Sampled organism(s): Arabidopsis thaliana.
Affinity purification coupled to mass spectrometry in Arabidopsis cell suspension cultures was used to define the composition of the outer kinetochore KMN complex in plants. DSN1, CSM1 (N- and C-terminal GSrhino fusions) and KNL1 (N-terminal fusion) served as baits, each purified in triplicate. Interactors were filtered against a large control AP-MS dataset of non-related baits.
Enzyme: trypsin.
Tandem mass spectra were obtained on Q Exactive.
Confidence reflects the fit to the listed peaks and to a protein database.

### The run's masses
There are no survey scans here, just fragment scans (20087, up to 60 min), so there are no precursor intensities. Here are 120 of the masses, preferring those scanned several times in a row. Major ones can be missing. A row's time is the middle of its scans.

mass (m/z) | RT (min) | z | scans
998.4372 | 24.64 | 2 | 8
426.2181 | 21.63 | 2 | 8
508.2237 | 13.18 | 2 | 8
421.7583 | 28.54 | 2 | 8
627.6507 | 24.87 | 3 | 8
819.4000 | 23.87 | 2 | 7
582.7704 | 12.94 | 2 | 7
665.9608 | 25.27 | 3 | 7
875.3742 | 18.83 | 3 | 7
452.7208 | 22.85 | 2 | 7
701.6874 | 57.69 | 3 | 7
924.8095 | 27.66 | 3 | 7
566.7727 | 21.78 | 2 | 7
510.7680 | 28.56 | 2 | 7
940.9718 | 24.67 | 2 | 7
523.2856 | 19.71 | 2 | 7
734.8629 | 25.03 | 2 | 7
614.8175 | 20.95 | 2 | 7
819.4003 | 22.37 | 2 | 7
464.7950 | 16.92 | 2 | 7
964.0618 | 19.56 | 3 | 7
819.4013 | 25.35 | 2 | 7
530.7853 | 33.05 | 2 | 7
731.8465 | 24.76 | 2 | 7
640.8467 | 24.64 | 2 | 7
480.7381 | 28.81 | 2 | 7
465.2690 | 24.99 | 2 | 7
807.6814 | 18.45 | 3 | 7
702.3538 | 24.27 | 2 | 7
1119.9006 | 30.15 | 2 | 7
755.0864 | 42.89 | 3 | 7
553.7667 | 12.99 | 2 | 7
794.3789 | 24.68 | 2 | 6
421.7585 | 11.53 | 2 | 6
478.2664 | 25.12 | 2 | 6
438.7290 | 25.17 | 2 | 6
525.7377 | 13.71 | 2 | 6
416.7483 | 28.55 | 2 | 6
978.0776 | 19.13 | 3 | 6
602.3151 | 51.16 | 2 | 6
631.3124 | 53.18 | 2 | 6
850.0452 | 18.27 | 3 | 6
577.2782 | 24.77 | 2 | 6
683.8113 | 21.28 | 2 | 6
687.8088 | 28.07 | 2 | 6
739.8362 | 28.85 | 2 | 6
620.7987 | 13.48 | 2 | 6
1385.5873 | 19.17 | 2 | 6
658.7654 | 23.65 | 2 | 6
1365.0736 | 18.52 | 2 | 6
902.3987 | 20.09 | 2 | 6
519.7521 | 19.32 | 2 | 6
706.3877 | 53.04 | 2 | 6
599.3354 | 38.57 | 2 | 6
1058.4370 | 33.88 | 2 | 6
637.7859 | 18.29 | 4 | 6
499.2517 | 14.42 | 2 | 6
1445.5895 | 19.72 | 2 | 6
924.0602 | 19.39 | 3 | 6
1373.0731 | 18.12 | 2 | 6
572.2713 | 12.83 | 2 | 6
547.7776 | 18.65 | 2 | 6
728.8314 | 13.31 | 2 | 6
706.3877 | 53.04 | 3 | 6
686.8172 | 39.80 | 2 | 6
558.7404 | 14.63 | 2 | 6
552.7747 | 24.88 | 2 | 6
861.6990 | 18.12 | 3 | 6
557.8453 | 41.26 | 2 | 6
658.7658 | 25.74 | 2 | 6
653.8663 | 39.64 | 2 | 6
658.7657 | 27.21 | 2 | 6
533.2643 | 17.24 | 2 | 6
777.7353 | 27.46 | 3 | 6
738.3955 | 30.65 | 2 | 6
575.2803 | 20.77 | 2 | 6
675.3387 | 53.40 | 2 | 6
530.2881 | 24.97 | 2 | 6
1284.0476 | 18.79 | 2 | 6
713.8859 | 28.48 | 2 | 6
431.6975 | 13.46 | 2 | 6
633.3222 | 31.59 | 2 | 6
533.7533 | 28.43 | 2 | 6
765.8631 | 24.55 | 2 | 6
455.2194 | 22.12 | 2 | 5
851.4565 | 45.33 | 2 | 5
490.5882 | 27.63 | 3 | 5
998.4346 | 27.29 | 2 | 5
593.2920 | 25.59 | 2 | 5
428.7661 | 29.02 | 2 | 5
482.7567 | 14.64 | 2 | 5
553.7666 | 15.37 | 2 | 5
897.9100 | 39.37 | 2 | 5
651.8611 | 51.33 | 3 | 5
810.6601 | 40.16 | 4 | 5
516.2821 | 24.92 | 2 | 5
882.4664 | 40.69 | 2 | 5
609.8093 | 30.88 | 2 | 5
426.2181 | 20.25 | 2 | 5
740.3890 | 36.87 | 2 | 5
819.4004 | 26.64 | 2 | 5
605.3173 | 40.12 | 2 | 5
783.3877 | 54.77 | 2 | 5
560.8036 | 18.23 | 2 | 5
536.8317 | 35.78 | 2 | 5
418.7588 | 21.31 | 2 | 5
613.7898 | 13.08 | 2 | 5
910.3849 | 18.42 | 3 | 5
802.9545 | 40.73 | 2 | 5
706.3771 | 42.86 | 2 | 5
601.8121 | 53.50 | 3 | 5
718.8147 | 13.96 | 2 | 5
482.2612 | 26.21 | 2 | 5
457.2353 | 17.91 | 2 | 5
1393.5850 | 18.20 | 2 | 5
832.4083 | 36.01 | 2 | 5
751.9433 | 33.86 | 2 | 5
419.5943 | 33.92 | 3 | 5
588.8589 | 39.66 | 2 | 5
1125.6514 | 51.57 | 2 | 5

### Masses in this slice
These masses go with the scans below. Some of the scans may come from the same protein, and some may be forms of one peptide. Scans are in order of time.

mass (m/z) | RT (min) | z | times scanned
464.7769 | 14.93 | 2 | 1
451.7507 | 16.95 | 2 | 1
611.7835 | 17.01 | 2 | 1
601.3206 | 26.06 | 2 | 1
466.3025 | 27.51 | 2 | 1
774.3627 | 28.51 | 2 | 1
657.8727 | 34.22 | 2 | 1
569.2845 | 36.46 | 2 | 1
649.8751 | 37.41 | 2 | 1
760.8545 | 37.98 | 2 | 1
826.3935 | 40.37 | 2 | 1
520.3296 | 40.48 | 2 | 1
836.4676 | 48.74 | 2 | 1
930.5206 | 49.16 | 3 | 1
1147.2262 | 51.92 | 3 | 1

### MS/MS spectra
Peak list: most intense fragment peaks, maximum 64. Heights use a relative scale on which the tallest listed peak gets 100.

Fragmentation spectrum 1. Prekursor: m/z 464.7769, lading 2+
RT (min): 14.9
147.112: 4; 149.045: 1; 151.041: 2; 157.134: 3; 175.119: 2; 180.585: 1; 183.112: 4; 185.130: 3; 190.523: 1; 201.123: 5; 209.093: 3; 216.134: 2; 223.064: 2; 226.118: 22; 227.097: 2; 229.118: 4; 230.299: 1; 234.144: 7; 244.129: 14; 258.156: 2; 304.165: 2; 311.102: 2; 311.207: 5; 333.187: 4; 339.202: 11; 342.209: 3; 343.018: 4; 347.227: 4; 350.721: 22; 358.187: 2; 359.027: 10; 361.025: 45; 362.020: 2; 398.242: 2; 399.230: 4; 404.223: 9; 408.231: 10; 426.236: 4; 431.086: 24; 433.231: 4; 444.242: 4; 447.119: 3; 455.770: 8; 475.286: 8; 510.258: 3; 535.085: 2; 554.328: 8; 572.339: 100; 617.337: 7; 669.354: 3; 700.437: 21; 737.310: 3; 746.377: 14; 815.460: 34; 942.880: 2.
Peptide: IDKPGALSK
Reliability: 0.99
Protein: ADP-ribosylation factor-like protein 8a (ARL8A, Q8VY57) (or a close relative)
Assignments:
147.112: 4 "y1"; 149.045: 1 "?"; 151.041: 2 "?"; 157.134: 3 "?"; 175.119: 2 "?"; 180.585: 1 "?"; 183.112: 4 "?"; 185.130: 3 "?"; 190.523: 1 "?"; 201.123: 5 "a2"; 209.093: 3 "?"; 216.134: 2 "y2-H2O"; 223.064: 2 "?"; 226.118: 22 "int. PGA"; 227.097: 2 "?"; 229.118: 4 "b2"; 230.299: 1 "?"; 234.144: 7 "y2"; 244.129: 14 "int. DK"; 258.156: 2 "?"; 304.165: 2 "?"; 311.102: 2 "?"; 311.207: 5 "?"; 333.187: 4 "?"; 339.202: 11 "b3-H2O"; 342.209: 3 "y7-NH3^2"; 343.018: 4 "?"; 347.227: 4 "y3"; 350.721: 22 "y7^2"; 358.187: 2 "?"; 359.027: 10 "?"; 361.025: 45 "?"; 362.020: 2 "?"; 398.242: 2 "?"; 399.230: 4 "y8-H2O^2"; 404.223: 9 "?"; 408.231: 10 "y8^2"; 426.236: 4 "int. PGALS"; 431.086: 24 "?"; 433.231: 4 "?"; 444.242: 4 "?"; 447.119: 3 "?"; 455.770: 8 "prec-H2O^2"; 475.286: 8 "y5"; 510.258: 3 "?"; 535.085: 2 "?"; 554.328: 8 "y6-H2O"; 572.339: 100 "y6"; 617.337: 7 "?"; 669.354: 3 "?"; 700.437: 21 "y7"; 737.310: 3 "?"; 746.377: 14 "?"; 815.460: 34 "y8"; 942.880: 2 "?".
Likely co-fragmented peptide: LAENVAGTR (2+, m/z 465.75): y1 175.119, y3 333.187, y4 404.223, y6 617.337, y7 746.377

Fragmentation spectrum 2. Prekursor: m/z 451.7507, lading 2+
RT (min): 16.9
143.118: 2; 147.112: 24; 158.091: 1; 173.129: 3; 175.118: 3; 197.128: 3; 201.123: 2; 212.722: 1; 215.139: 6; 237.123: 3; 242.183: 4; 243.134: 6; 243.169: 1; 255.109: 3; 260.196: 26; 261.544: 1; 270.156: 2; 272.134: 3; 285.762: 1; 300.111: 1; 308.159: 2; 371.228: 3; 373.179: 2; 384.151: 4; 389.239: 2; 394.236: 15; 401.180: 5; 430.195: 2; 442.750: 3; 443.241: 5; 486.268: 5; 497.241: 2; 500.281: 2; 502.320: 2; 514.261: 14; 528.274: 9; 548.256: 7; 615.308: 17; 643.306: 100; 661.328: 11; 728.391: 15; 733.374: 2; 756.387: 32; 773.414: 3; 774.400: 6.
Peptide: DREIELK
Reliability: 0.99
Protein: Chaperone protein ClpC2, chloroplastic (CLPC2, Q9SXJ7)
Assignments:
143.118: 2 "?"; 147.112: 24 "y1"; 158.091: 1 "?"; 173.129: 3 "?"; 175.118: 3 "?"; 197.128: 3 "?"; 201.123: 2 "?"; 212.722: 1 "?"; 215.139: 6 "int. EI-CO"; 237.123: 3 "?"; 242.183: 4 "?"; 243.134: 6 "int. EI"; 243.169: 1 "y2-NH3"; 255.109: 3 "b2-NH3"; 260.196: 26 "y2"; 261.544: 1 "?"; 270.156: 2 "?"; 272.134: 3 "b2"; 285.762: 1 "?"; 300.111: 1 "?"; 308.159: 2 "?"; 371.228: 3 "y3-H2O"; 373.179: 2 "a3"; 384.151: 4 "b3-NH3"; 389.239: 2 "y3"; 394.236: 15 "y6^2"; 401.180: 5 "b3"; 430.195: 2 "?"; 442.750: 3 "?"; 443.241: 5 "prec-NH3^2"; 486.268: 5 "a4"; 497.241: 2 "?"; 500.281: 2 "?"; 502.320: 2 "y4"; 514.261: 14 "b4"; 528.274: 9 "int. REIE"; 548.256: 7 "?"; 615.308: 17 "a5"; 643.306: 100 "b5"; 661.328: 11 "?"; 728.391: 15 "a6"; 733.374: 2 "?"; 756.387: 32 "b6"; 773.414: 3 "?"; 774.400: 6 "?".

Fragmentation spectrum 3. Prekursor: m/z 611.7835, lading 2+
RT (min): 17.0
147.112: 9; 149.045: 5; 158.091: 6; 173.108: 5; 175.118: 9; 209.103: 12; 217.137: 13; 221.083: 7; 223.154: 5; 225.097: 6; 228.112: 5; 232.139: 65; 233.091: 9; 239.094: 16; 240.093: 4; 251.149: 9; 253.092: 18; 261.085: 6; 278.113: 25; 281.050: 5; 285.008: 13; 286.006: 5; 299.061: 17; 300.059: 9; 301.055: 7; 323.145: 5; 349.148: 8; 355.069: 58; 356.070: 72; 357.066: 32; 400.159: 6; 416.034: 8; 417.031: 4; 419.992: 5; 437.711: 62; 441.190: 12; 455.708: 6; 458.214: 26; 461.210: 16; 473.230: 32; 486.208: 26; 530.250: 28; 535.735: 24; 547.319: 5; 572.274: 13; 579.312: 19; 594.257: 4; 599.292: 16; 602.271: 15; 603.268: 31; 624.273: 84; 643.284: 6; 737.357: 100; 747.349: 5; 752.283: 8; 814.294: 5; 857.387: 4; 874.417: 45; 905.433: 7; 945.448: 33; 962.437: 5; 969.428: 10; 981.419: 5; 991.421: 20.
Peptide: YNAHLYNDGR
Reliability: 0.99
Protein: Transcription initiation factor TFIID subunit 1 (TAF1, Q8LRK9)
Assignments:
147.112: 9 "?"; 149.045: 5 "?"; 158.091: 6 "y1-NH3"; 173.108: 5 "?"; 175.118: 9 "y1"; 209.103: 12 "int. AH"; 217.137: 13 "?"; 221.083: 7 "?"; 223.154: 5 "int. HL-CO"; 225.097: 6 "?"; 228.112: 5 "?"; 232.139: 65 "y2"; 233.091: 9 "?"; 239.094: 16 "?"; 240.093: 4 "?"; 251.149: 9 "int. HL"; 253.092: 18 "?"; 261.085: 6 "b2-NH3"; 278.113: 25 "b2"; 281.050: 5 "?"; 285.008: 13 "?"; 286.006: 5 "?"; 299.061: 17 "?"; 300.059: 9 "?"; 301.055: 7 "?"; 323.145: 5 "int. NAH"; 349.148: 8 "b3"; 355.069: 58 "?"; 356.070: 72 "?"; 357.066: 32 "?"; 400.159: 6 "?"; 416.034: 8 "?"; 417.031: 4 "?"; 419.992: 5 "?"; 437.711: 62 "y7^2"; 441.190: 12 "?"; 455.708: 6 "?"; 458.214: 26 "a4"; 461.210: 16 "y4"; 473.230: 32 "y8^2"; 486.208: 26 "b4"; 530.250: 28 "y9^2"; 535.735: 24 "?"; 547.319: 5 "?"; 572.274: 13 "?"; 579.312: 19 "?"; 594.257: 4 "?"; 599.292: 16 "b5"; 602.271: 15 "?"; 603.268: 31 "prec-NH3^2"; 624.273: 84 "y5"; 643.284: 6 "?"; 737.357: 100 "y6"; 747.349: 5 "?"; 752.283: 8 "?"; 814.294: 5 "?"; 857.387: 4 "y7-NH3"; 874.417: 45 "y7"; 905.433: 7 "?"; 945.448: 33 "y8"; 962.437: 5 "?"; 969.428: 10 "?"; 981.419: 5 "?"; 991.421: 20 "b8".

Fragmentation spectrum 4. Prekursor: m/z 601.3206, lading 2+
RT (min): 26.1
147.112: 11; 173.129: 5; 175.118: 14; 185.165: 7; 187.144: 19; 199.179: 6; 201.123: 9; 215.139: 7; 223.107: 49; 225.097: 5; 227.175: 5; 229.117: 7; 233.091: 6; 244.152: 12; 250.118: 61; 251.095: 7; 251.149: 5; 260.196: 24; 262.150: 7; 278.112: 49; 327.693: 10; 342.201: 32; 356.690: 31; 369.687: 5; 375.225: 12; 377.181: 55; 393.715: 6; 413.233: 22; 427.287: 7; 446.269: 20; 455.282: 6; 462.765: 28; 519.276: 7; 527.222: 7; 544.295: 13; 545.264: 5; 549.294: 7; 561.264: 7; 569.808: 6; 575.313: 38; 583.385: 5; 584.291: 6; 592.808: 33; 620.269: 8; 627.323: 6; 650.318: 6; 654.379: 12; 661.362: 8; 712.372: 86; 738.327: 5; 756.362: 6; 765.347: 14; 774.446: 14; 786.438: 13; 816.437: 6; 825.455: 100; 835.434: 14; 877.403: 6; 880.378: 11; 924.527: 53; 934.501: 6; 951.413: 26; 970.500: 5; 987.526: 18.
Peptide: NYVLHEAISR
Reliability: 0.99
Protein: Protein CELLULOSE SYNTHASE INTERACTIVE 1 (CSI1, F4IIM1)
Assignments:
147.112: 11 "?"; 173.129: 5 "int. IS-CO"; 175.118: 14 "y1"; 185.165: 7 "?"; 187.144: 19 "?"; 199.179: 6 "?"; 201.123: 9 "int. IS"; 215.139: 7 "?"; 223.107: 49 "?"; 225.097: 5 "?"; 227.175: 5 "?"; 229.117: 7 "?"; 233.091: 6 "?"; 244.152: 12 "?"; 250.118: 61 "a2"; 251.095: 7 "?"; 251.149: 5 "int. LH"; 260.196: 24 "?"; 262.150: 7 "y2"; 278.112: 49 "b2"; 327.693: 10 "?"; 342.201: 32 "?"; 356.690: 31 "y6^2"; 369.687: 5 "?"; 375.225: 12 "?"; 377.181: 55 "b3"; 393.715: 6 "?"; 413.233: 22 "y7^2"; 427.287: 7 "?"; 446.269: 20 "y4"; 455.282: 6 "?"; 462.765: 28 "y8^2"; 519.276: 7 "?"; 527.222: 7 "?"; 544.295: 13 "y9^2"; 545.264: 5 "?"; 549.294: 7 "?"; 561.264: 7 "?"; 569.808: 6 "?"; 575.313: 38 "y5"; 583.385: 5 "?"; 584.291: 6 "?"; 592.808: 33 "prec-NH3^2"; 620.269: 8 "?"; 627.323: 6 "b5"; 650.318: 6 "?"; 654.379: 12 "?"; 661.362: 8 "?"; 712.372: 86 "y6"; 738.327: 5 "?"; 756.362: 6 "b6"; 765.347: 14 "?"; 774.446: 14 "?"; 786.438: 13 "?"; 816.437: 6 "?"; 825.455: 100 "y7"; 835.434: 14 "?"; 877.403: 6 "?"; 880.378: 11 "?"; 924.527: 53 "y8"; 934.501: 6 "?"; 951.413: 26 "?"; 970.500: 5 "?"; 987.526: 18 "?".

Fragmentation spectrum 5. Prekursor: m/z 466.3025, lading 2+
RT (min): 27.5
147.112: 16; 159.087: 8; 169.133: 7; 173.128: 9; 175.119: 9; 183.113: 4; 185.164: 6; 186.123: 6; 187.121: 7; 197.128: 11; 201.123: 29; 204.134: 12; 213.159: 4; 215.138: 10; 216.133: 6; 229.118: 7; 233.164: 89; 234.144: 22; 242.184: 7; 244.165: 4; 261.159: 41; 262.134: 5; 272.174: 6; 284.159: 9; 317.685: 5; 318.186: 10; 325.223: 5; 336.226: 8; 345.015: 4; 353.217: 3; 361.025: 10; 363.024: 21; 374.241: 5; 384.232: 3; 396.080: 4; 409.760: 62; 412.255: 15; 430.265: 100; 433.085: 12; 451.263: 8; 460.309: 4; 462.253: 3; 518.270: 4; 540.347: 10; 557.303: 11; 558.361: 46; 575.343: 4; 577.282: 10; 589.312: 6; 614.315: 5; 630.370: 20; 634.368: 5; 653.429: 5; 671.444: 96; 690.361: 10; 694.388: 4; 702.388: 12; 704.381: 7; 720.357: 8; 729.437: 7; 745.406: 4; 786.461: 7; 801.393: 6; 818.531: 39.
Peptide: LFLKPVSK
Reliability: 0.99
Protein: Transcription initiation factor TFIID subunit 1 (TAF1, Q8LRK9)
Assignments:
147.112: 16 "y1"; 159.087: 8 "?"; 169.133: 7 "int. PV-CO"; 173.128: 9 "?"; 175.119: 9 "?"; 183.113: 4 "?"; 185.164: 6 "?"; 186.123: 6 "?"; 187.121: 7 "?"; 197.128: 11 "int. PV"; 201.123: 29 "?"; 204.134: 12 "?"; 213.159: 4 "?"; 215.138: 10 "?"; 216.133: 6 "y2-H2O"; 229.118: 7 "?"; 233.164: 89 "a2"; 234.144: 22 "y2"; 242.184: 7 "int. LK"; 244.165: 4 "?"; 261.159: 41 "b2"; 262.134: 5 "?"; 272.174: 6 "?"; 284.159: 9 "int. PVS"; 317.685: 5 "?"; 318.186: 10 "?"; 325.223: 5 "int. KPV"; 336.226: 8 "y6^2"; 345.015: 4 "?"; 353.217: 3 "?"; 361.025: 10 "?"; 363.024: 21 "?"; 374.241: 5 "b3"; 384.232: 3 "?"; 396.080: 4 "?"; 409.760: 62 "y7^2"; 412.255: 15 "y4-H2O"; 430.265: 100 "y4"; 433.085: 12 "?"; 451.263: 8 "?"; 460.309: 4 "?"; 462.253: 3 "?"; 518.270: 4 "?"; 540.347: 10 "y5-H2O"; 557.303: 11 "?"; 558.361: 46 "y5"; 575.343: 4 "?"; 577.282: 10 "?"; 589.312: 6 "?"; 614.315: 5 "?"; 630.370: 20 "?"; 634.368: 5 "?"; 653.429: 5 "y6-H2O"; 671.444: 96 "y6"; 690.361: 10 "?"; 694.388: 4 "?"; 702.388: 12 "?"; 704.381: 7 "?"; 720.357: 8 "?"; 729.437: 7 "?"; 745.406: 4 "?"; 786.461: 7 "?"; 801.393: 6 "?"; 818.531: 39 "?".

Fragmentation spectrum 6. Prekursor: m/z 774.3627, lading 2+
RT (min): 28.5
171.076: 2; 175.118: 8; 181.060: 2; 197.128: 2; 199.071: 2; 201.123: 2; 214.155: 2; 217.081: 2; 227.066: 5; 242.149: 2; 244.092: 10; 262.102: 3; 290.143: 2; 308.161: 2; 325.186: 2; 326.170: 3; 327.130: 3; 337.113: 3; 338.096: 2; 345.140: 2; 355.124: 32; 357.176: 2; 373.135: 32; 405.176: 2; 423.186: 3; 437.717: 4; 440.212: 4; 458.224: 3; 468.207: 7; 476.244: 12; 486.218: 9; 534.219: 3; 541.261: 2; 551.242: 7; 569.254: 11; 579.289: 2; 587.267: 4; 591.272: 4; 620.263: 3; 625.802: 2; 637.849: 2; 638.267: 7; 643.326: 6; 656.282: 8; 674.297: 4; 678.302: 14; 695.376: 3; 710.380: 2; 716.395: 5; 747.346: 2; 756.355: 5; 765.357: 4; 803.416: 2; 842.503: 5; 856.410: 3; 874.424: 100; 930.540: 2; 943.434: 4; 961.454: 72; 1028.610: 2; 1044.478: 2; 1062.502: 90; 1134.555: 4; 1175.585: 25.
Peptide: EDQLTSPVSDSVDR
Reliability: 0.99
Protein: Protein THALLO (THAL, Q8L3P4)
Assignments:
171.076: 2 "?"; 175.118: 8 "y1"; 181.060: 2 "?"; 197.128: 2 "int. PV"; 199.071: 2 "?"; 201.123: 2 "?"; 214.155: 2 "int. QL-CO"; 217.081: 2 "a2"; 227.066: 5 "b2-H2O"; 242.149: 2 "int. QL"; 244.092: 10 "int. DQ"; 262.102: 3 "?"; 290.143: 2 "y2"; 308.161: 2 "?"; 325.186: 2 "?"; 326.170: 3 "?"; 327.130: 3 "?"; 337.113: 3 "?"; 338.096: 2 "?"; 345.140: 2 "a3"; 355.124: 32 "b3-H2O"; 357.176: 2 "int. DQL"; 373.135: 32 "b3"; 405.176: 2 "?"; 423.186: 3 "?"; 437.717: 4 "y8^2"; 440.212: 4 "?"; 458.224: 3 "a4"; 468.207: 7 "b4-H2O"; 476.244: 12 "y4"; 486.218: 9 "b4"; 534.219: 3 "?"; 541.261: 2 "?"; 551.242: 7 "?"; 569.254: 11 "b5-H2O"; 579.289: 2 "y11-H2O^2"; 587.267: 4 "b5"; 591.272: 4 "y5"; 620.263: 3 "?"; 625.802: 2 "?"; 637.849: 2 "?"; 638.267: 7 "?"; 643.326: 6 "y12-H2O^2"; 656.282: 8 "b6-H2O"; 674.297: 4 "b6"; 678.302: 14 "y6"; 695.376: 3 "?"; 710.380: 2 "?"; 716.395: 5 "?"; 747.346: 2 "?"; 756.355: 5 "?"; 765.357: 4 "prec-H2O^2"; 803.416: 2 "?"; 842.503: 5 "?"; 856.410: 3 "y8-H2O"; 874.424: 100 "y8"; 930.540: 2 "?"; 943.434: 4 "?"; 961.454: 72 "y9"; 1028.610: 2 "?"; 1044.478: 2 "?"; 1062.502: 90 "y10"; 1134.555: 4 "?"; 1175.585: 25 "y11".

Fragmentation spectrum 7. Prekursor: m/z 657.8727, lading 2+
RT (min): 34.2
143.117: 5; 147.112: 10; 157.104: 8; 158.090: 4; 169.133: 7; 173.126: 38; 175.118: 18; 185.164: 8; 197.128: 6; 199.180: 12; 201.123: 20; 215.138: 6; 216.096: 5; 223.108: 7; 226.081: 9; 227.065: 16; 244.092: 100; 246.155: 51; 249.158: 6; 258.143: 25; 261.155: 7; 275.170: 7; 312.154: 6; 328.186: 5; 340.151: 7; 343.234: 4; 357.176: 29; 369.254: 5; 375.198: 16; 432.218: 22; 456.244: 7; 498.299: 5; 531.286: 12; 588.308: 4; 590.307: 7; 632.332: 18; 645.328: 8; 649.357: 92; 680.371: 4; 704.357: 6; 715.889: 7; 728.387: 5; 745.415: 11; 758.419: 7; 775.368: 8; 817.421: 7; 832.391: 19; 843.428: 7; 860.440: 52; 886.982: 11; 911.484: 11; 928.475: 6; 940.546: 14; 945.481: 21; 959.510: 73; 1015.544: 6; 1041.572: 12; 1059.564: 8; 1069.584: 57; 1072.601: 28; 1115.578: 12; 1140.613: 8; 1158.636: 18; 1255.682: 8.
Peptide: RVLELSLEEAR
Reliability: 0.99
Protein: Chaperone protein ClpC2, chloroplastic (CLPC2, Q9SXJ7) (or a close relative)
Assignments:
143.117: 5 "?"; 147.112: 10 "?"; 157.104: 8 "?"; 158.090: 4 "y1-NH3"; 169.133: 7 "?"; 173.126: 38 "?"; 175.118: 18 "y1"; 185.164: 8 "?"; 197.128: 6 "?"; 199.180: 12 "?"; 201.123: 20 "?"; 215.138: 6 "?"; 216.096: 5 "?"; 223.108: 7 "?"; 226.081: 9 "?"; 227.065: 16 "?"; 244.092: 100 "?"; 246.155: 51 "y2"; 249.158: 6 "?"; 258.143: 25 "?"; 261.155: 7 "?"; 275.170: 7 "?"; 312.154: 6 "?"; 328.186: 5 "?"; 340.151: 7 "?"; 343.234: 4 "?"; 357.176: 29 "?"; 369.254: 5 "b3"; 375.198: 16 "y3"; 432.218: 22 "?"; 456.244: 7 "?"; 498.299: 5 "b4"; 531.286: 12 "?"; 588.308: 4 "?"; 590.307: 7 "?"; 632.332: 18 "?"; 645.328: 8 "?"; 649.357: 92 "prec-NH3^2"; 680.371: 4 "?"; 704.357: 6 "y6"; 715.889: 7 "?"; 728.387: 5 "?"; 745.415: 11 "?"; 758.419: 7 "?"; 775.368: 8 "?"; 817.421: 7 "?"; 832.391: 19 "?"; 843.428: 7 "?"; 860.440: 52 "?"; 886.982: 11 "?"; 911.484: 11 "?"; 928.475: 6 "y8-H2O"; 940.546: 14 "b8"; 945.481: 21 "?"; 959.510: 73 "?"; 1015.544: 6 "?"; 1041.572: 12 "y9-H2O"; 1059.564: 8 "y9"; 1069.584: 57 "b9"; 1072.601: 28 "?"; 1115.578: 12 "?"; 1140.613: 8 "b10"; 1158.636: 18 "y10"; 1255.682: 8 "?".

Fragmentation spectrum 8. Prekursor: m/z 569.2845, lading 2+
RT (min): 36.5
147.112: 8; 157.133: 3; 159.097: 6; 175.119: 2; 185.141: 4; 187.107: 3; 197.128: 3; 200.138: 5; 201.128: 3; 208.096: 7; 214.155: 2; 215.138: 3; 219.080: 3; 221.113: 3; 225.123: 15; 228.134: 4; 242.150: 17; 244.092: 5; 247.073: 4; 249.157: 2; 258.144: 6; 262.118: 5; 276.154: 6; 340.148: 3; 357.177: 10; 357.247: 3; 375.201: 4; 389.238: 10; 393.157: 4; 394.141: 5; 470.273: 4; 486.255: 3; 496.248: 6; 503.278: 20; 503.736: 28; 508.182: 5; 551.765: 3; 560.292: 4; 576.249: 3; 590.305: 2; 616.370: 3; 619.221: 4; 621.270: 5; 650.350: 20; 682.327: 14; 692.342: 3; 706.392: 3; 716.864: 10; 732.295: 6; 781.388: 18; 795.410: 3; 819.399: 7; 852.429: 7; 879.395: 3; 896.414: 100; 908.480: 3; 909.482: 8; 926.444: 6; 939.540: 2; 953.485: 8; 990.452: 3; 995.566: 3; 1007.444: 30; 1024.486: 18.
Peptide: LQDMFNLEK
Reliability: 0.99
Protein: Histidine-containing phosphotransfer protein 2 (AHP2, Q9ZNV8)
Assignments:
147.112: 8 "y1"; 157.133: 3 "?"; 159.097: 6 "?"; 175.119: 2 "?"; 185.141: 4 "?"; 187.107: 3 "?"; 197.128: 3 "?"; 200.138: 5 "int. NL-CO"; 201.128: 3 "?"; 208.096: 7 "?"; 214.155: 2 "a2"; 215.138: 3 "?"; 219.080: 3 "int. DM-CO"; 221.113: 3 "?"; 225.123: 15 "b2-NH3"; 228.134: 4 "int. NL"; 242.150: 17 "b2"; 244.092: 5 "int. QD"; 247.073: 4 "int. DM"; 249.157: 2 "?"; 258.144: 6 "y2-H2O"; 262.118: 5 "int. FN"; 276.154: 6 "y2"; 340.148: 3 "b3-NH3"; 357.177: 10 "b3"; 357.247: 3 "?"; 375.201: 4 "int. FNL"; 389.238: 10 "y3"; 393.157: 4 "int. MFN"; 394.141: 5 "int. DMF"; 470.273: 4 "?"; 486.255: 3 "y4-NH3"; 496.248: 6 "?"; 503.278: 20 "y4"; 503.736: 28 "y8-H2O^2"; 508.182: 5 "int. DMFN"; 551.765: 3 "?"; 560.292: 4 "?"; 576.249: 3 "?"; 590.305: 2 "?"; 616.370: 3 "?"; 619.221: 4 "?"; 621.270: 5 "?"; 650.350: 20 "y5"; 682.327: 14 "?"; 692.342: 3 "?"; 706.392: 3 "?"; 716.864: 10 "?"; 732.295: 6 "b6-NH3"; 781.388: 18 "y6"; 795.410: 3 "?"; 819.399: 7 "?"; 852.429: 7 "?"; 879.395: 3 "y7-NH3"; 896.414: 100 "y7"; 908.480: 3 "?"; 909.482: 8 "?"; 926.444: 6 "?"; 939.540: 2 "?"; 953.485: 8 "?"; 990.452: 3 "?"; 995.566: 3 "?"; 1007.444: 30 "y8-NH3"; 1024.486: 18 "?".

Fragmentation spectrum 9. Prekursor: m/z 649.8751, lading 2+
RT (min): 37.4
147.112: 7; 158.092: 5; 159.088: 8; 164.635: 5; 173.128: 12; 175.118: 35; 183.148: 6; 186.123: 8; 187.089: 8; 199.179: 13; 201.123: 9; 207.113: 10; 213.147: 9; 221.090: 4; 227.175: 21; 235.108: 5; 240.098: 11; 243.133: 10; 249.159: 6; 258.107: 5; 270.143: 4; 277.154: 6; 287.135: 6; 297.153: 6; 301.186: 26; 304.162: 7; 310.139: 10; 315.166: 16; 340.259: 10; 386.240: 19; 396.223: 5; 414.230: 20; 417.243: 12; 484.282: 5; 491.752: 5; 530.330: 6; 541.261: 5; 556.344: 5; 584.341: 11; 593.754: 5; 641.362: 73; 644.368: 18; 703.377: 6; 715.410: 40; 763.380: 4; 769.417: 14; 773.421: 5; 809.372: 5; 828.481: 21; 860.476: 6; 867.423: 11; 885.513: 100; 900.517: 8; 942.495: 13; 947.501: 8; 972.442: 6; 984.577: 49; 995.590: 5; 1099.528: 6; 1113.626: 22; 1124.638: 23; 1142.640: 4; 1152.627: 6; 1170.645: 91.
Peptide: KGEVGLANILER
Reliability: 0.99
Protein: Transcription initiation factor TFIID subunit 1 (TAF1, Q8LRK9)
Assignments:
147.112: 7 "?"; 158.092: 5 "y1-NH3"; 159.088: 8 "?"; 164.635: 5 "?"; 173.128: 12 "?"; 175.118: 35 "y1"; 183.148: 6 "?"; 186.123: 8 "b2"; 187.089: 8 "?"; 199.179: 13 "int. IL-CO"; 201.123: 9 "?"; 207.113: 10 "?"; 213.147: 9 "?"; 221.090: 4 "?"; 227.175: 21 "int. IL"; 235.108: 5 "?"; 240.098: 11 "?"; 243.133: 10 "int. LE"; 249.159: 6 "?"; 258.107: 5 "?"; 270.143: 4 "?"; 277.154: 6 "?"; 287.135: 6 "y2-NH3"; 297.153: 6 "b3-H2O"; 301.186: 26 "?"; 304.162: 7 "y2"; 310.139: 10 "?"; 315.166: 16 "b3"; 340.259: 10 "?"; 386.240: 19 "a4"; 396.223: 5 "b4-H2O"; 414.230: 20 "b4"; 417.243: 12 "y3"; 484.282: 5 "y9-NH3^2"; 491.752: 5 "?"; 530.330: 6 "y4"; 541.261: 5 "?"; 556.344: 5 "a6"; 584.341: 11 "b6"; 593.754: 5 "?"; 641.362: 73 "prec-NH3^2"; 644.368: 18 "y5"; 703.377: 6 "?"; 715.410: 40 "y6"; 763.380: 4 "?"; 769.417: 14 "b8"; 773.421: 5 "?"; 809.372: 5 "?"; 828.481: 21 "y7"; 860.476: 6 "?"; 867.423: 11 "?"; 885.513: 100 "y8"; 900.517: 8 "?"; 942.495: 13 "?"; 947.501: 8 "?"; 972.442: 6 "?"; 984.577: 49 "y9"; 995.590: 5 "b10"; 1099.528: 6 "?"; 1113.626: 22 "y10"; 1124.638: 23 "b11"; 1142.640: 4 "?"; 1152.627: 6 "y11-H2O"; 1170.645: 91 "y11".

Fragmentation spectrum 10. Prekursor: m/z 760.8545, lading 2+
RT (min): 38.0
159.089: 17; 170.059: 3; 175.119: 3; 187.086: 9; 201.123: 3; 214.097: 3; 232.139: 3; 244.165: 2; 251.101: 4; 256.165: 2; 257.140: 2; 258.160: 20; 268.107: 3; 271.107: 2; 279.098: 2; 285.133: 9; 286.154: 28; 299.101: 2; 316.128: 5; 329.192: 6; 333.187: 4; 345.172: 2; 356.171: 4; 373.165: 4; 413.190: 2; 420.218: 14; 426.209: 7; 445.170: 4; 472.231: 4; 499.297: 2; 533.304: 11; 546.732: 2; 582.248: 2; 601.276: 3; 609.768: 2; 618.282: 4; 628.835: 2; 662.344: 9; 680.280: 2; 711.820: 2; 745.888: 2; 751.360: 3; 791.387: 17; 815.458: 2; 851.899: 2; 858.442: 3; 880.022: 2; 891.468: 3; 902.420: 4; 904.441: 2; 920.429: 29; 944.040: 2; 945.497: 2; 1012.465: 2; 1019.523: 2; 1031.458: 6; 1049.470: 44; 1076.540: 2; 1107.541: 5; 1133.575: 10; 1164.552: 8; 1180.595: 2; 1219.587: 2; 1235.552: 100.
Peptide: VWWEEEEISTGR
Reliability: 0.99
Protein: Transcription initiation factor TFIID subunit 1 (TAF1, Q8LRK9)
Assignments:
159.089: 17 "?"; 170.059: 3 "?"; 175.119: 3 "y1"; 187.086: 9 "?"; 201.123: 3 "int. IS"; 214.097: 3 "?"; 232.139: 3 "y2"; 244.165: 2 "?"; 251.101: 4 "?"; 256.165: 2 "?"; 257.140: 2 "?"; 258.160: 20 "a2"; 268.107: 3 "?"; 271.107: 2 "?"; 279.098: 2 "?"; 285.133: 9 "?"; 286.154: 28 "b2"; 299.101: 2 "?"; 316.128: 5 "int. WE"; 329.192: 6 "?"; 333.187: 4 "y3"; 345.172: 2 "int. WW-CO"; 356.171: 4 "?"; 373.165: 4 "int. WW"; 413.190: 2 "?"; 420.218: 14 "y4"; 426.209: 7 "?"; 445.170: 4 "int. WEE"; 472.231: 4 "b3"; 499.297: 2 "?"; 533.304: 11 "y5"; 546.732: 2 "?"; 582.248: 2 "?"; 601.276: 3 "b4"; 609.768: 2 "y10-NH3^2"; 618.282: 4 "y10^2"; 628.835: 2 "?"; 662.344: 9 "y6"; 680.280: 2 "?"; 711.820: 2 "?"; 745.888: 2 "?"; 751.360: 3 "?"; 791.387: 17 "y7"; 815.458: 2 "?"; 851.899: 2 "?"; 858.442: 3 "?"; 880.022: 2 "?"; 891.468: 3 "?"; 902.420: 4 "y8-H2O"; 904.441: 2 "?"; 920.429: 29 "y8"; 944.040: 2 "?"; 945.497: 2 "?"; 1012.465: 2 "?"; 1019.523: 2 "?"; 1031.458: 6 "y9-H2O"; 1049.470: 44 "y9"; 1076.540: 2 "?"; 1107.541: 5 "?"; 1133.575: 10 "?"; 1164.552: 8 "?"; 1180.595: 2 "?"; 1219.587: 2 "?"; 1235.552: 100 "y10".

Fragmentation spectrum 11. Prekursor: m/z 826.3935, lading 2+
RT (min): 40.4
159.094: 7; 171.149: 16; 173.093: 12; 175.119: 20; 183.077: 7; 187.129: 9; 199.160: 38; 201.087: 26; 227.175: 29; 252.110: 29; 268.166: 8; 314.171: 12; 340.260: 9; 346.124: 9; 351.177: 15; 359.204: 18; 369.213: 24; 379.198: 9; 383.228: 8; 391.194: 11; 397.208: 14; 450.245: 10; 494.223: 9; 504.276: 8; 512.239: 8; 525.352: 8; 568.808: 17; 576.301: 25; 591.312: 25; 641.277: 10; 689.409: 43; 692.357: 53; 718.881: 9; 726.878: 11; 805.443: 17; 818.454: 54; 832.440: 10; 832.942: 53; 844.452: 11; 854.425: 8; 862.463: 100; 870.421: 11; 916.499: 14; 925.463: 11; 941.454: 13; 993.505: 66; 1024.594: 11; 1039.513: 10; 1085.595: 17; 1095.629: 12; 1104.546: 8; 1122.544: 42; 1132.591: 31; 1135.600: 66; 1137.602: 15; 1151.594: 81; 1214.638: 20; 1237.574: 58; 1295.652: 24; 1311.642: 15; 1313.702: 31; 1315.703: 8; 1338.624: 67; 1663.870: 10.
Peptide: EALTDEMGLTSLTDR
Reliability: 0.99
Protein: ADP-ribosylation factor-like protein 8a (ARL8A, Q8VY57)
Assignments:
159.094: 7 "?"; 171.149: 16 "?"; 173.093: 12 "a2"; 175.119: 20 "y1"; 183.077: 7 "b2-H2O"; 187.129: 9 "?"; 199.160: 38 "?"; 201.087: 26 "b2"; 227.175: 29 "?"; 252.110: 29 "?"; 268.166: 8 "?"; 314.171: 12 "b3"; 340.260: 9 "?"; 346.124: 9 "int. TDE"; 351.177: 15 "?"; 359.204: 18 "?"; 369.213: 24 "?"; 379.198: 9 "?"; 383.228: 8 "?"; 391.194: 11 "y3"; 397.208: 14 "b4-H2O"; 450.245: 10 "?"; 494.223: 9 "?"; 504.276: 8 "y4"; 512.239: 8 "b5-H2O"; 525.352: 8 "?"; 568.808: 17 "?"; 576.301: 25 "?"; 591.312: 25 "y5"; 641.277: 10 "b6-H2O"; 689.409: 43 "?"; 692.357: 53 "y6"; 718.881: 9 "?"; 726.878: 11 "?"; 805.443: 17 "y7"; 818.454: 54 "?"; 832.440: 10 "?"; 832.942: 53 "?"; 844.452: 11 "y8-H2O"; 854.425: 8 "?"; 862.463: 100 "y8"; 870.421: 11 "?"; 916.499: 14 "?"; 925.463: 11 "?"; 941.454: 13 "?"; 993.505: 66 "y9"; 1024.594: 11 "?"; 1039.513: 10 "?"; 1085.595: 17 "?"; 1095.629: 12 "?"; 1104.546: 8 "y10-H2O"; 1122.544: 42 "y10"; 1132.591: 31 "?"; 1135.600: 66 "?"; 1137.602: 15 "?"; 1151.594: 81 "?"; 1214.638: 20 "?"; 1237.574: 58 "y11"; 1295.652: 24 "?"; 1311.642: 15 "?"; 1313.702: 31 "?"; 1315.703: 8 "?"; 1338.624: 67 "y12"; 1663.870: 10 "?".

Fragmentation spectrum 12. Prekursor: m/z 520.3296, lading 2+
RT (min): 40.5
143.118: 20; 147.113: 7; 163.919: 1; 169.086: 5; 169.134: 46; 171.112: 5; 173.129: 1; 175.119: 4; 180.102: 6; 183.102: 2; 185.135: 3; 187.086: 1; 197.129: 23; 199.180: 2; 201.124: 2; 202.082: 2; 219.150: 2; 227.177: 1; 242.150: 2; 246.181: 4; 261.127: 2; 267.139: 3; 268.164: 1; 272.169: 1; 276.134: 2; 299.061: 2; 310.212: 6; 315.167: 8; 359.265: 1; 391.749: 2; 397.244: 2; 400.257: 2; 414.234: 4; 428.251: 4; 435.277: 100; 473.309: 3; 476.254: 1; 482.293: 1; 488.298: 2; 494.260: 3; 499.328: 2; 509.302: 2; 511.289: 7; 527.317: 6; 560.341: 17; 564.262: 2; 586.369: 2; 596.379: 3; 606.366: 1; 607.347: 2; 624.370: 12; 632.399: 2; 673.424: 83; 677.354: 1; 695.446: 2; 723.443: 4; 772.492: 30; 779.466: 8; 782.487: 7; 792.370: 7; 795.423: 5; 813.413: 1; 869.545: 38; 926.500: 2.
Peptide: AVPVLSNLVK
Reliability: 0.99
Protein: Protein CELLULOSE SYNTHASE INTERACTIVE 1 (CSI1, F4IIM1)
Assignments:
143.118: 20 "a2"; 147.113: 7 "y1"; 163.919: 1 "?"; 169.086: 5 "?"; 169.134: 46 "int. VP-CO"; 171.112: 5 "b2"; 173.129: 1 "int. LS-CO"; 175.119: 4 "?"; 180.102: 6 "?"; 183.102: 2 "?"; 185.135: 3 "?"; 187.086: 1 "?"; 197.129: 23 "int. VP"; 199.180: 2 "?"; 201.124: 2 "int. LS"; 202.082: 2 "int. SN"; 219.150: 2 "?"; 227.177: 1 "?"; 242.150: 2 "?"; 246.181: 4 "y2"; 261.127: 2 "?"; 267.139: 3 "?"; 268.164: 1 "b3"; 272.169: 1 "?"; 276.134: 2 "?"; 299.061: 2 "?"; 310.212: 6 "int. PVL"; 315.167: 8 "int. LSN"; 359.265: 1 "y3"; 391.749: 2 "?"; 397.244: 2 "int. PVLS"; 400.257: 2 "?"; 414.234: 4 "int. VLSN"; 428.251: 4 "int. LSNL"; 435.277: 100 "y8^2"; 473.309: 3 "y4"; 476.254: 1 "?"; 482.293: 1 "?"; 488.298: 2 "?"; 494.260: 3 "?"; 499.328: 2 "?"; 509.302: 2 "?"; 511.289: 7 "int. PVLSN"; 527.317: 6 "?"; 560.341: 17 "y5"; 564.262: 2 "?"; 586.369: 2 "?"; 596.379: 3 "?"; 606.366: 1 "?"; 607.347: 2 "?"; 624.370: 12 "int. PVLSNL"; 632.399: 2 "?"; 673.424: 83 "y6"; 677.354: 1 "?"; 695.446: 2 "?"; 723.443: 4 "?"; 772.492: 30 "y7"; 779.466: 8 "?"; 782.487: 7 "?"; 792.370: 7 "?"; 795.423: 5 "?"; 813.413: 1 "?"; 869.545: 38 "y8"; 926.500: 2 "?".

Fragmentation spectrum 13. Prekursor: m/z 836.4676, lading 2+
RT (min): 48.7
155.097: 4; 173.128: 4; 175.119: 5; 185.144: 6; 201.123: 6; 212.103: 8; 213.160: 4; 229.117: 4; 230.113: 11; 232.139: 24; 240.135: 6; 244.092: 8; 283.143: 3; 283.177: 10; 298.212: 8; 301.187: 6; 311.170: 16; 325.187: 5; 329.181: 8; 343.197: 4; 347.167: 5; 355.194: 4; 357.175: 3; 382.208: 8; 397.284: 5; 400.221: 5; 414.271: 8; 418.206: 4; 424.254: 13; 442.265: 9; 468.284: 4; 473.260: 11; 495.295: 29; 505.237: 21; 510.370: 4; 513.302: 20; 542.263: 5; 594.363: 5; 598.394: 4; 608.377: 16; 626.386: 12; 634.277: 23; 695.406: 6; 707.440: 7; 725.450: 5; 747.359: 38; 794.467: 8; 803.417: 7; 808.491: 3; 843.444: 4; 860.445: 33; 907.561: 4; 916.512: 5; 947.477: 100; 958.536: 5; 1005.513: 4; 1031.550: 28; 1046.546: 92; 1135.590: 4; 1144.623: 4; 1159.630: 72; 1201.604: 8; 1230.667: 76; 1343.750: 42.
Peptide: AGTVLALVSLLESADGR
Reliability: 0.99
Protein: a variant or close relative of Protein CELLULOSE SYNTHASE INTERACTIVE 1 (CSI1, F4IIM1)
Assignments:
155.097: 4 "?"; 173.128: 4 "int. TV-CO"; 175.119: 5 "y1"; 185.144: 6 "?"; 201.123: 6 "int. TV"; 212.103: 8 "b3-H2O"; 213.160: 4 "int. VL"; 229.117: 4 "?"; 230.113: 11 "b3"; 232.139: 24 "y2"; 240.135: 6 "?"; 244.092: 8 "int. ADG"; 283.143: 3 "?"; 283.177: 10 "?"; 298.212: 8 "int. LAL"; 301.187: 6 "a4"; 311.170: 16 "b4-H2O"; 325.187: 5 "?"; 329.181: 8 "b4"; 343.197: 4 "?"; 347.167: 5 "y3"; 355.194: 4 "?"; 357.175: 3 "?"; 382.208: 8 "?"; 397.284: 5 "?"; 400.221: 5 "?"; 414.271: 8 "a5"; 418.206: 4 "y4"; 424.254: 13 "b5-H2O"; 442.265: 9 "b5"; 468.284: 4 "?"; 473.260: 11 "?"; 495.295: 29 "b6-H2O"; 505.237: 21 "y5"; 510.370: 4 "?"; 513.302: 20 "b6"; 542.263: 5 "?"; 594.363: 5 "?"; 598.394: 4 "a7"; 608.377: 16 "b7-H2O"; 626.386: 12 "b7"; 634.277: 23 "y6"; 695.406: 6 "?"; 707.440: 7 "b8-H2O"; 725.450: 5 "b8"; 747.359: 38 "y7"; 794.467: 8 "?"; 803.417: 7 "?"; 808.491: 3 "?"; 843.444: 4 "?"; 860.445: 33 "y8"; 907.561: 4 "b10-H2O"; 916.512: 5 "?"; 947.477: 100 "y9"; 958.536: 5 "?"; 1005.513: 4 "?"; 1031.550: 28 "?"; 1046.546: 92 "y10"; 1135.590: 4 "?"; 1144.623: 4 "?"; 1159.630: 72 "y11"; 1201.604: 8 "?"; 1230.667: 76 "y12"; 1343.750: 42 "y13".

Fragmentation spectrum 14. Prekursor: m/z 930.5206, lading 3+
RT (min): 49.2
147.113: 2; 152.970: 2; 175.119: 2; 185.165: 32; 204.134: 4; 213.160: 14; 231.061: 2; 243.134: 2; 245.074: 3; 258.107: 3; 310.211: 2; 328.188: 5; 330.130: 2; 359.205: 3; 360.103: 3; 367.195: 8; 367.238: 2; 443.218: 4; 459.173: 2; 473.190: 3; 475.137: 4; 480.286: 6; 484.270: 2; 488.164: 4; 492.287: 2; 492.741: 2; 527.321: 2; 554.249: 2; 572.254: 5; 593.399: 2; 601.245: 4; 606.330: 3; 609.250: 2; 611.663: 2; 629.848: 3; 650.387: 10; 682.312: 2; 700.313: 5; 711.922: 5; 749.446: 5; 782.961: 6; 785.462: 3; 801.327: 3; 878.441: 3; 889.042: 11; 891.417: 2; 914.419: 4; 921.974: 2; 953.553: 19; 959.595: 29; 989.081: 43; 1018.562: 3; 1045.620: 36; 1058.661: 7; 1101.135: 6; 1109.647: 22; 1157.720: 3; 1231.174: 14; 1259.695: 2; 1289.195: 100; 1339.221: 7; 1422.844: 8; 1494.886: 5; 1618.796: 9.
Peptide: LVDDEQLAELVAAHGAVVPLVGLLYGK
Reliability: 0.99
Protein: Protein CELLULOSE SYNTHASE INTERACTIVE 1 (CSI1, F4IIM1)
Assignments:
147.113: 2 "y1"; 152.970: 2 "?"; 175.119: 2 "?"; 185.165: 32 "a2"; 204.134: 4 "y2"; 213.160: 14 "b2"; 231.061: 2 "int. DD"; 243.134: 2 "int. EL"; 245.074: 3 "int. DE"; 258.107: 3 "int. EQ"; 310.211: 2 "int. VPL"; 328.188: 5 "b3"; 330.130: 2 "int. VDD"; 359.205: 3 "?"; 360.103: 3 "int. DDE"; 367.195: 8 "y3"; 367.238: 2 "?"; 443.218: 4 "b4"; 459.173: 2 "int. VDDE"; 473.190: 3 "?"; 475.137: 4 "?"; 480.286: 6 "y4"; 484.270: 2 "?"; 488.164: 4 "int. DDEQ"; 492.287: 2 "?"; 492.741: 2 "?"; 527.321: 2 "?"; 554.249: 2 "b5-H2O"; 572.254: 5 "b5"; 593.399: 2 "int. PLVGLL"; 601.245: 4 "?"; 606.330: 3 "?"; 609.250: 2 "?"; 611.663: 2 "?"; 629.848: 3 "?"; 650.387: 10 "y6"; 682.312: 2 "b6-H2O"; 700.313: 5 "b6"; 711.922: 5 "y14^2"; 749.446: 5 "y7"; 782.961: 6 "y16^2"; 785.462: 3 "?"; 801.327: 3 "?"; 878.441: 3 "?"; 889.042: 11 "y18^2"; 891.417: 2 "?"; 914.419: 4 "?"; 921.974: 2 "?"; 953.553: 19 "y19^2"; 959.595: 29 "y9"; 989.081: 43 "y20^2"; 1018.562: 3 "?"; 1045.620: 36 "y21^2"; 1058.661: 7 "y10"; 1101.135: 6 "y22-NH3^2"; 1109.647: 22 "y22^2"; 1157.720: 3 "y11"; 1231.174: 14 "?"; 1259.695: 2 "?"; 1289.195: 100 "y25^2"; 1339.221: 7 "?"; 1422.844: 8 "y14"; 1494.886: 5 "?"; 1618.796: 9 "?".

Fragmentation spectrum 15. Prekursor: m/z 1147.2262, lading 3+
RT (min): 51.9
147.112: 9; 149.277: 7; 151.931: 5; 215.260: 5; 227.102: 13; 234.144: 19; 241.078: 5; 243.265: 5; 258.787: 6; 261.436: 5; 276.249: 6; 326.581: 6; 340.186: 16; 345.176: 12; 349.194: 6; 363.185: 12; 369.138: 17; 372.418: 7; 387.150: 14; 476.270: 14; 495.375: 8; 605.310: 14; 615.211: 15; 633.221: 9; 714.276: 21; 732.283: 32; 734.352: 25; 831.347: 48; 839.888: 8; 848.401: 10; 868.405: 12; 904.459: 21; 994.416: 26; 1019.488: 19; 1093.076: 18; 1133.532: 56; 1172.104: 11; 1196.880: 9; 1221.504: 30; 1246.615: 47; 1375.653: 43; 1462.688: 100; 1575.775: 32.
Peptide: EEQMDVVYSSAP(ox)EIVGLLSELNDAVEELESK with an M+1 precursor
Reliability: 0.90
Protein: Protein THALLO (THAL, Q8L3P4)
Assignments:
147.112: 9 "y1"; 149.277: 7 "?"; 151.931: 5 "?"; 215.260: 5 "?"; 227.102: 13 "?"; 234.144: 19 "y2"; 241.078: 5 "b2-H2O"; 243.265: 5 "?"; 258.787: 6 "?"; 261.436: 5 "?"; 276.249: 6 "?"; 326.581: 6 "?"; 340.186: 16 "?"; 345.176: 12 "y3-H2O"; 349.194: 6 "?"; 363.185: 12 "y3"; 369.138: 17 "b3-H2O"; 372.418: 7 "?"; 387.150: 14 "b3"; 476.270: 14 "y4"; 495.375: 8 "?"; 605.310: 14 "y5"; 615.211: 15 "b5-H2O"; 633.221: 9 "b5"; 714.276: 21 "b6-H2O"; 732.283: 32 "b6"; 734.352: 25 "y6"; 831.347: 48 "b7"; 839.888: 8 "?"; 848.401: 10 "?"; 868.405: 12 "?"; 904.459: 21 "y8"; 994.416: 26 "b8"; 1019.488: 19 "y9"; 1093.076: 18 "?"; 1133.532: 56 "y10"; 1172.104: 11 "?"; 1196.880: 9 "?"; 1221.504: 30 "b11-H2O"; 1246.615: 47 "y11"; 1375.653: 43 "y12"; 1462.688: 100 "y13"; 1575.775: 32 "y14".

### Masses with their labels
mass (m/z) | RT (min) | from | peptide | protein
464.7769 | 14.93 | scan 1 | IDKPGALSK | ARL8A (or a close relative)
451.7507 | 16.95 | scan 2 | DREIELK | CLPC2
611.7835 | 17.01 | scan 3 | YNAHLYNDGR | TAF1
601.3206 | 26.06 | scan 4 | NYVLHEAISR | CSI1
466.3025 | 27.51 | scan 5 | LFLKPVSK | TAF1
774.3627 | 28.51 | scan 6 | EDQLTSPVSDSVDR | THAL
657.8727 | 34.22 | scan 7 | RVLELSLEEAR | CLPC2 (or a close relative)
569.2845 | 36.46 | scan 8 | LQDMFNLEK | AHP2
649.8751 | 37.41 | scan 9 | KGEVGLANILER | TAF1
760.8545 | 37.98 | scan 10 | VWWEEEEISTGR | TAF1
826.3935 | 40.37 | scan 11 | EALTDEMGLTSLTDR | ARL8A
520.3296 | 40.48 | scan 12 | AVPVLSNLVK | CSI1
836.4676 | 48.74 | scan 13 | AGTVLALVSLLESADGR | a variant or close relative of CSI1
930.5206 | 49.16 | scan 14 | LVDDEQLAELVAAHGAVVPLVGLLYGK | CSI1
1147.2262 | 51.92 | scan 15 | EEQMDVVYSSAP(ox)EIVGLLSELNDAVEELESK with an M+1 precursor | THAL

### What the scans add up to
- Scans 1 and 11: 2 peptides of ADP-ribosylation factor-like protein 8a (ARL8A, Q8VY57). These scans cover residues 131-154 of its 184 residues. 1 of the peptides could also come from a close relative.
- Scans 2 and 7: 2 peptides of Chaperone protein ClpC2, chloroplastic (CLPC2, Q9SXJ7). These scans cover residues 199-209 and 559-565 of its 952 residues. 1 of the peptides could also come from a close relative.
- Scans 3, 5, 9 and 10: 4 peptides of Transcription initiation factor TFIID subunit 1 (TAF1, Q8LRK9). These scans cover residues 1682-1693, 1798-1809, 1823-1830 and 1873-1882 of its 1919 residues.
- Scans 4, 12, 13 and 14: 4 peptides of Protein CELLULOSE SYNTHASE INTERACTIVE 1 (CSI1, F4IIM1) or of its close relatives.
- Scans 6 and 15: 2 peptides of Protein THALLO (THAL, Q8L3P4). These scans cover residues 226-256 and 354-367 of its 654 residues.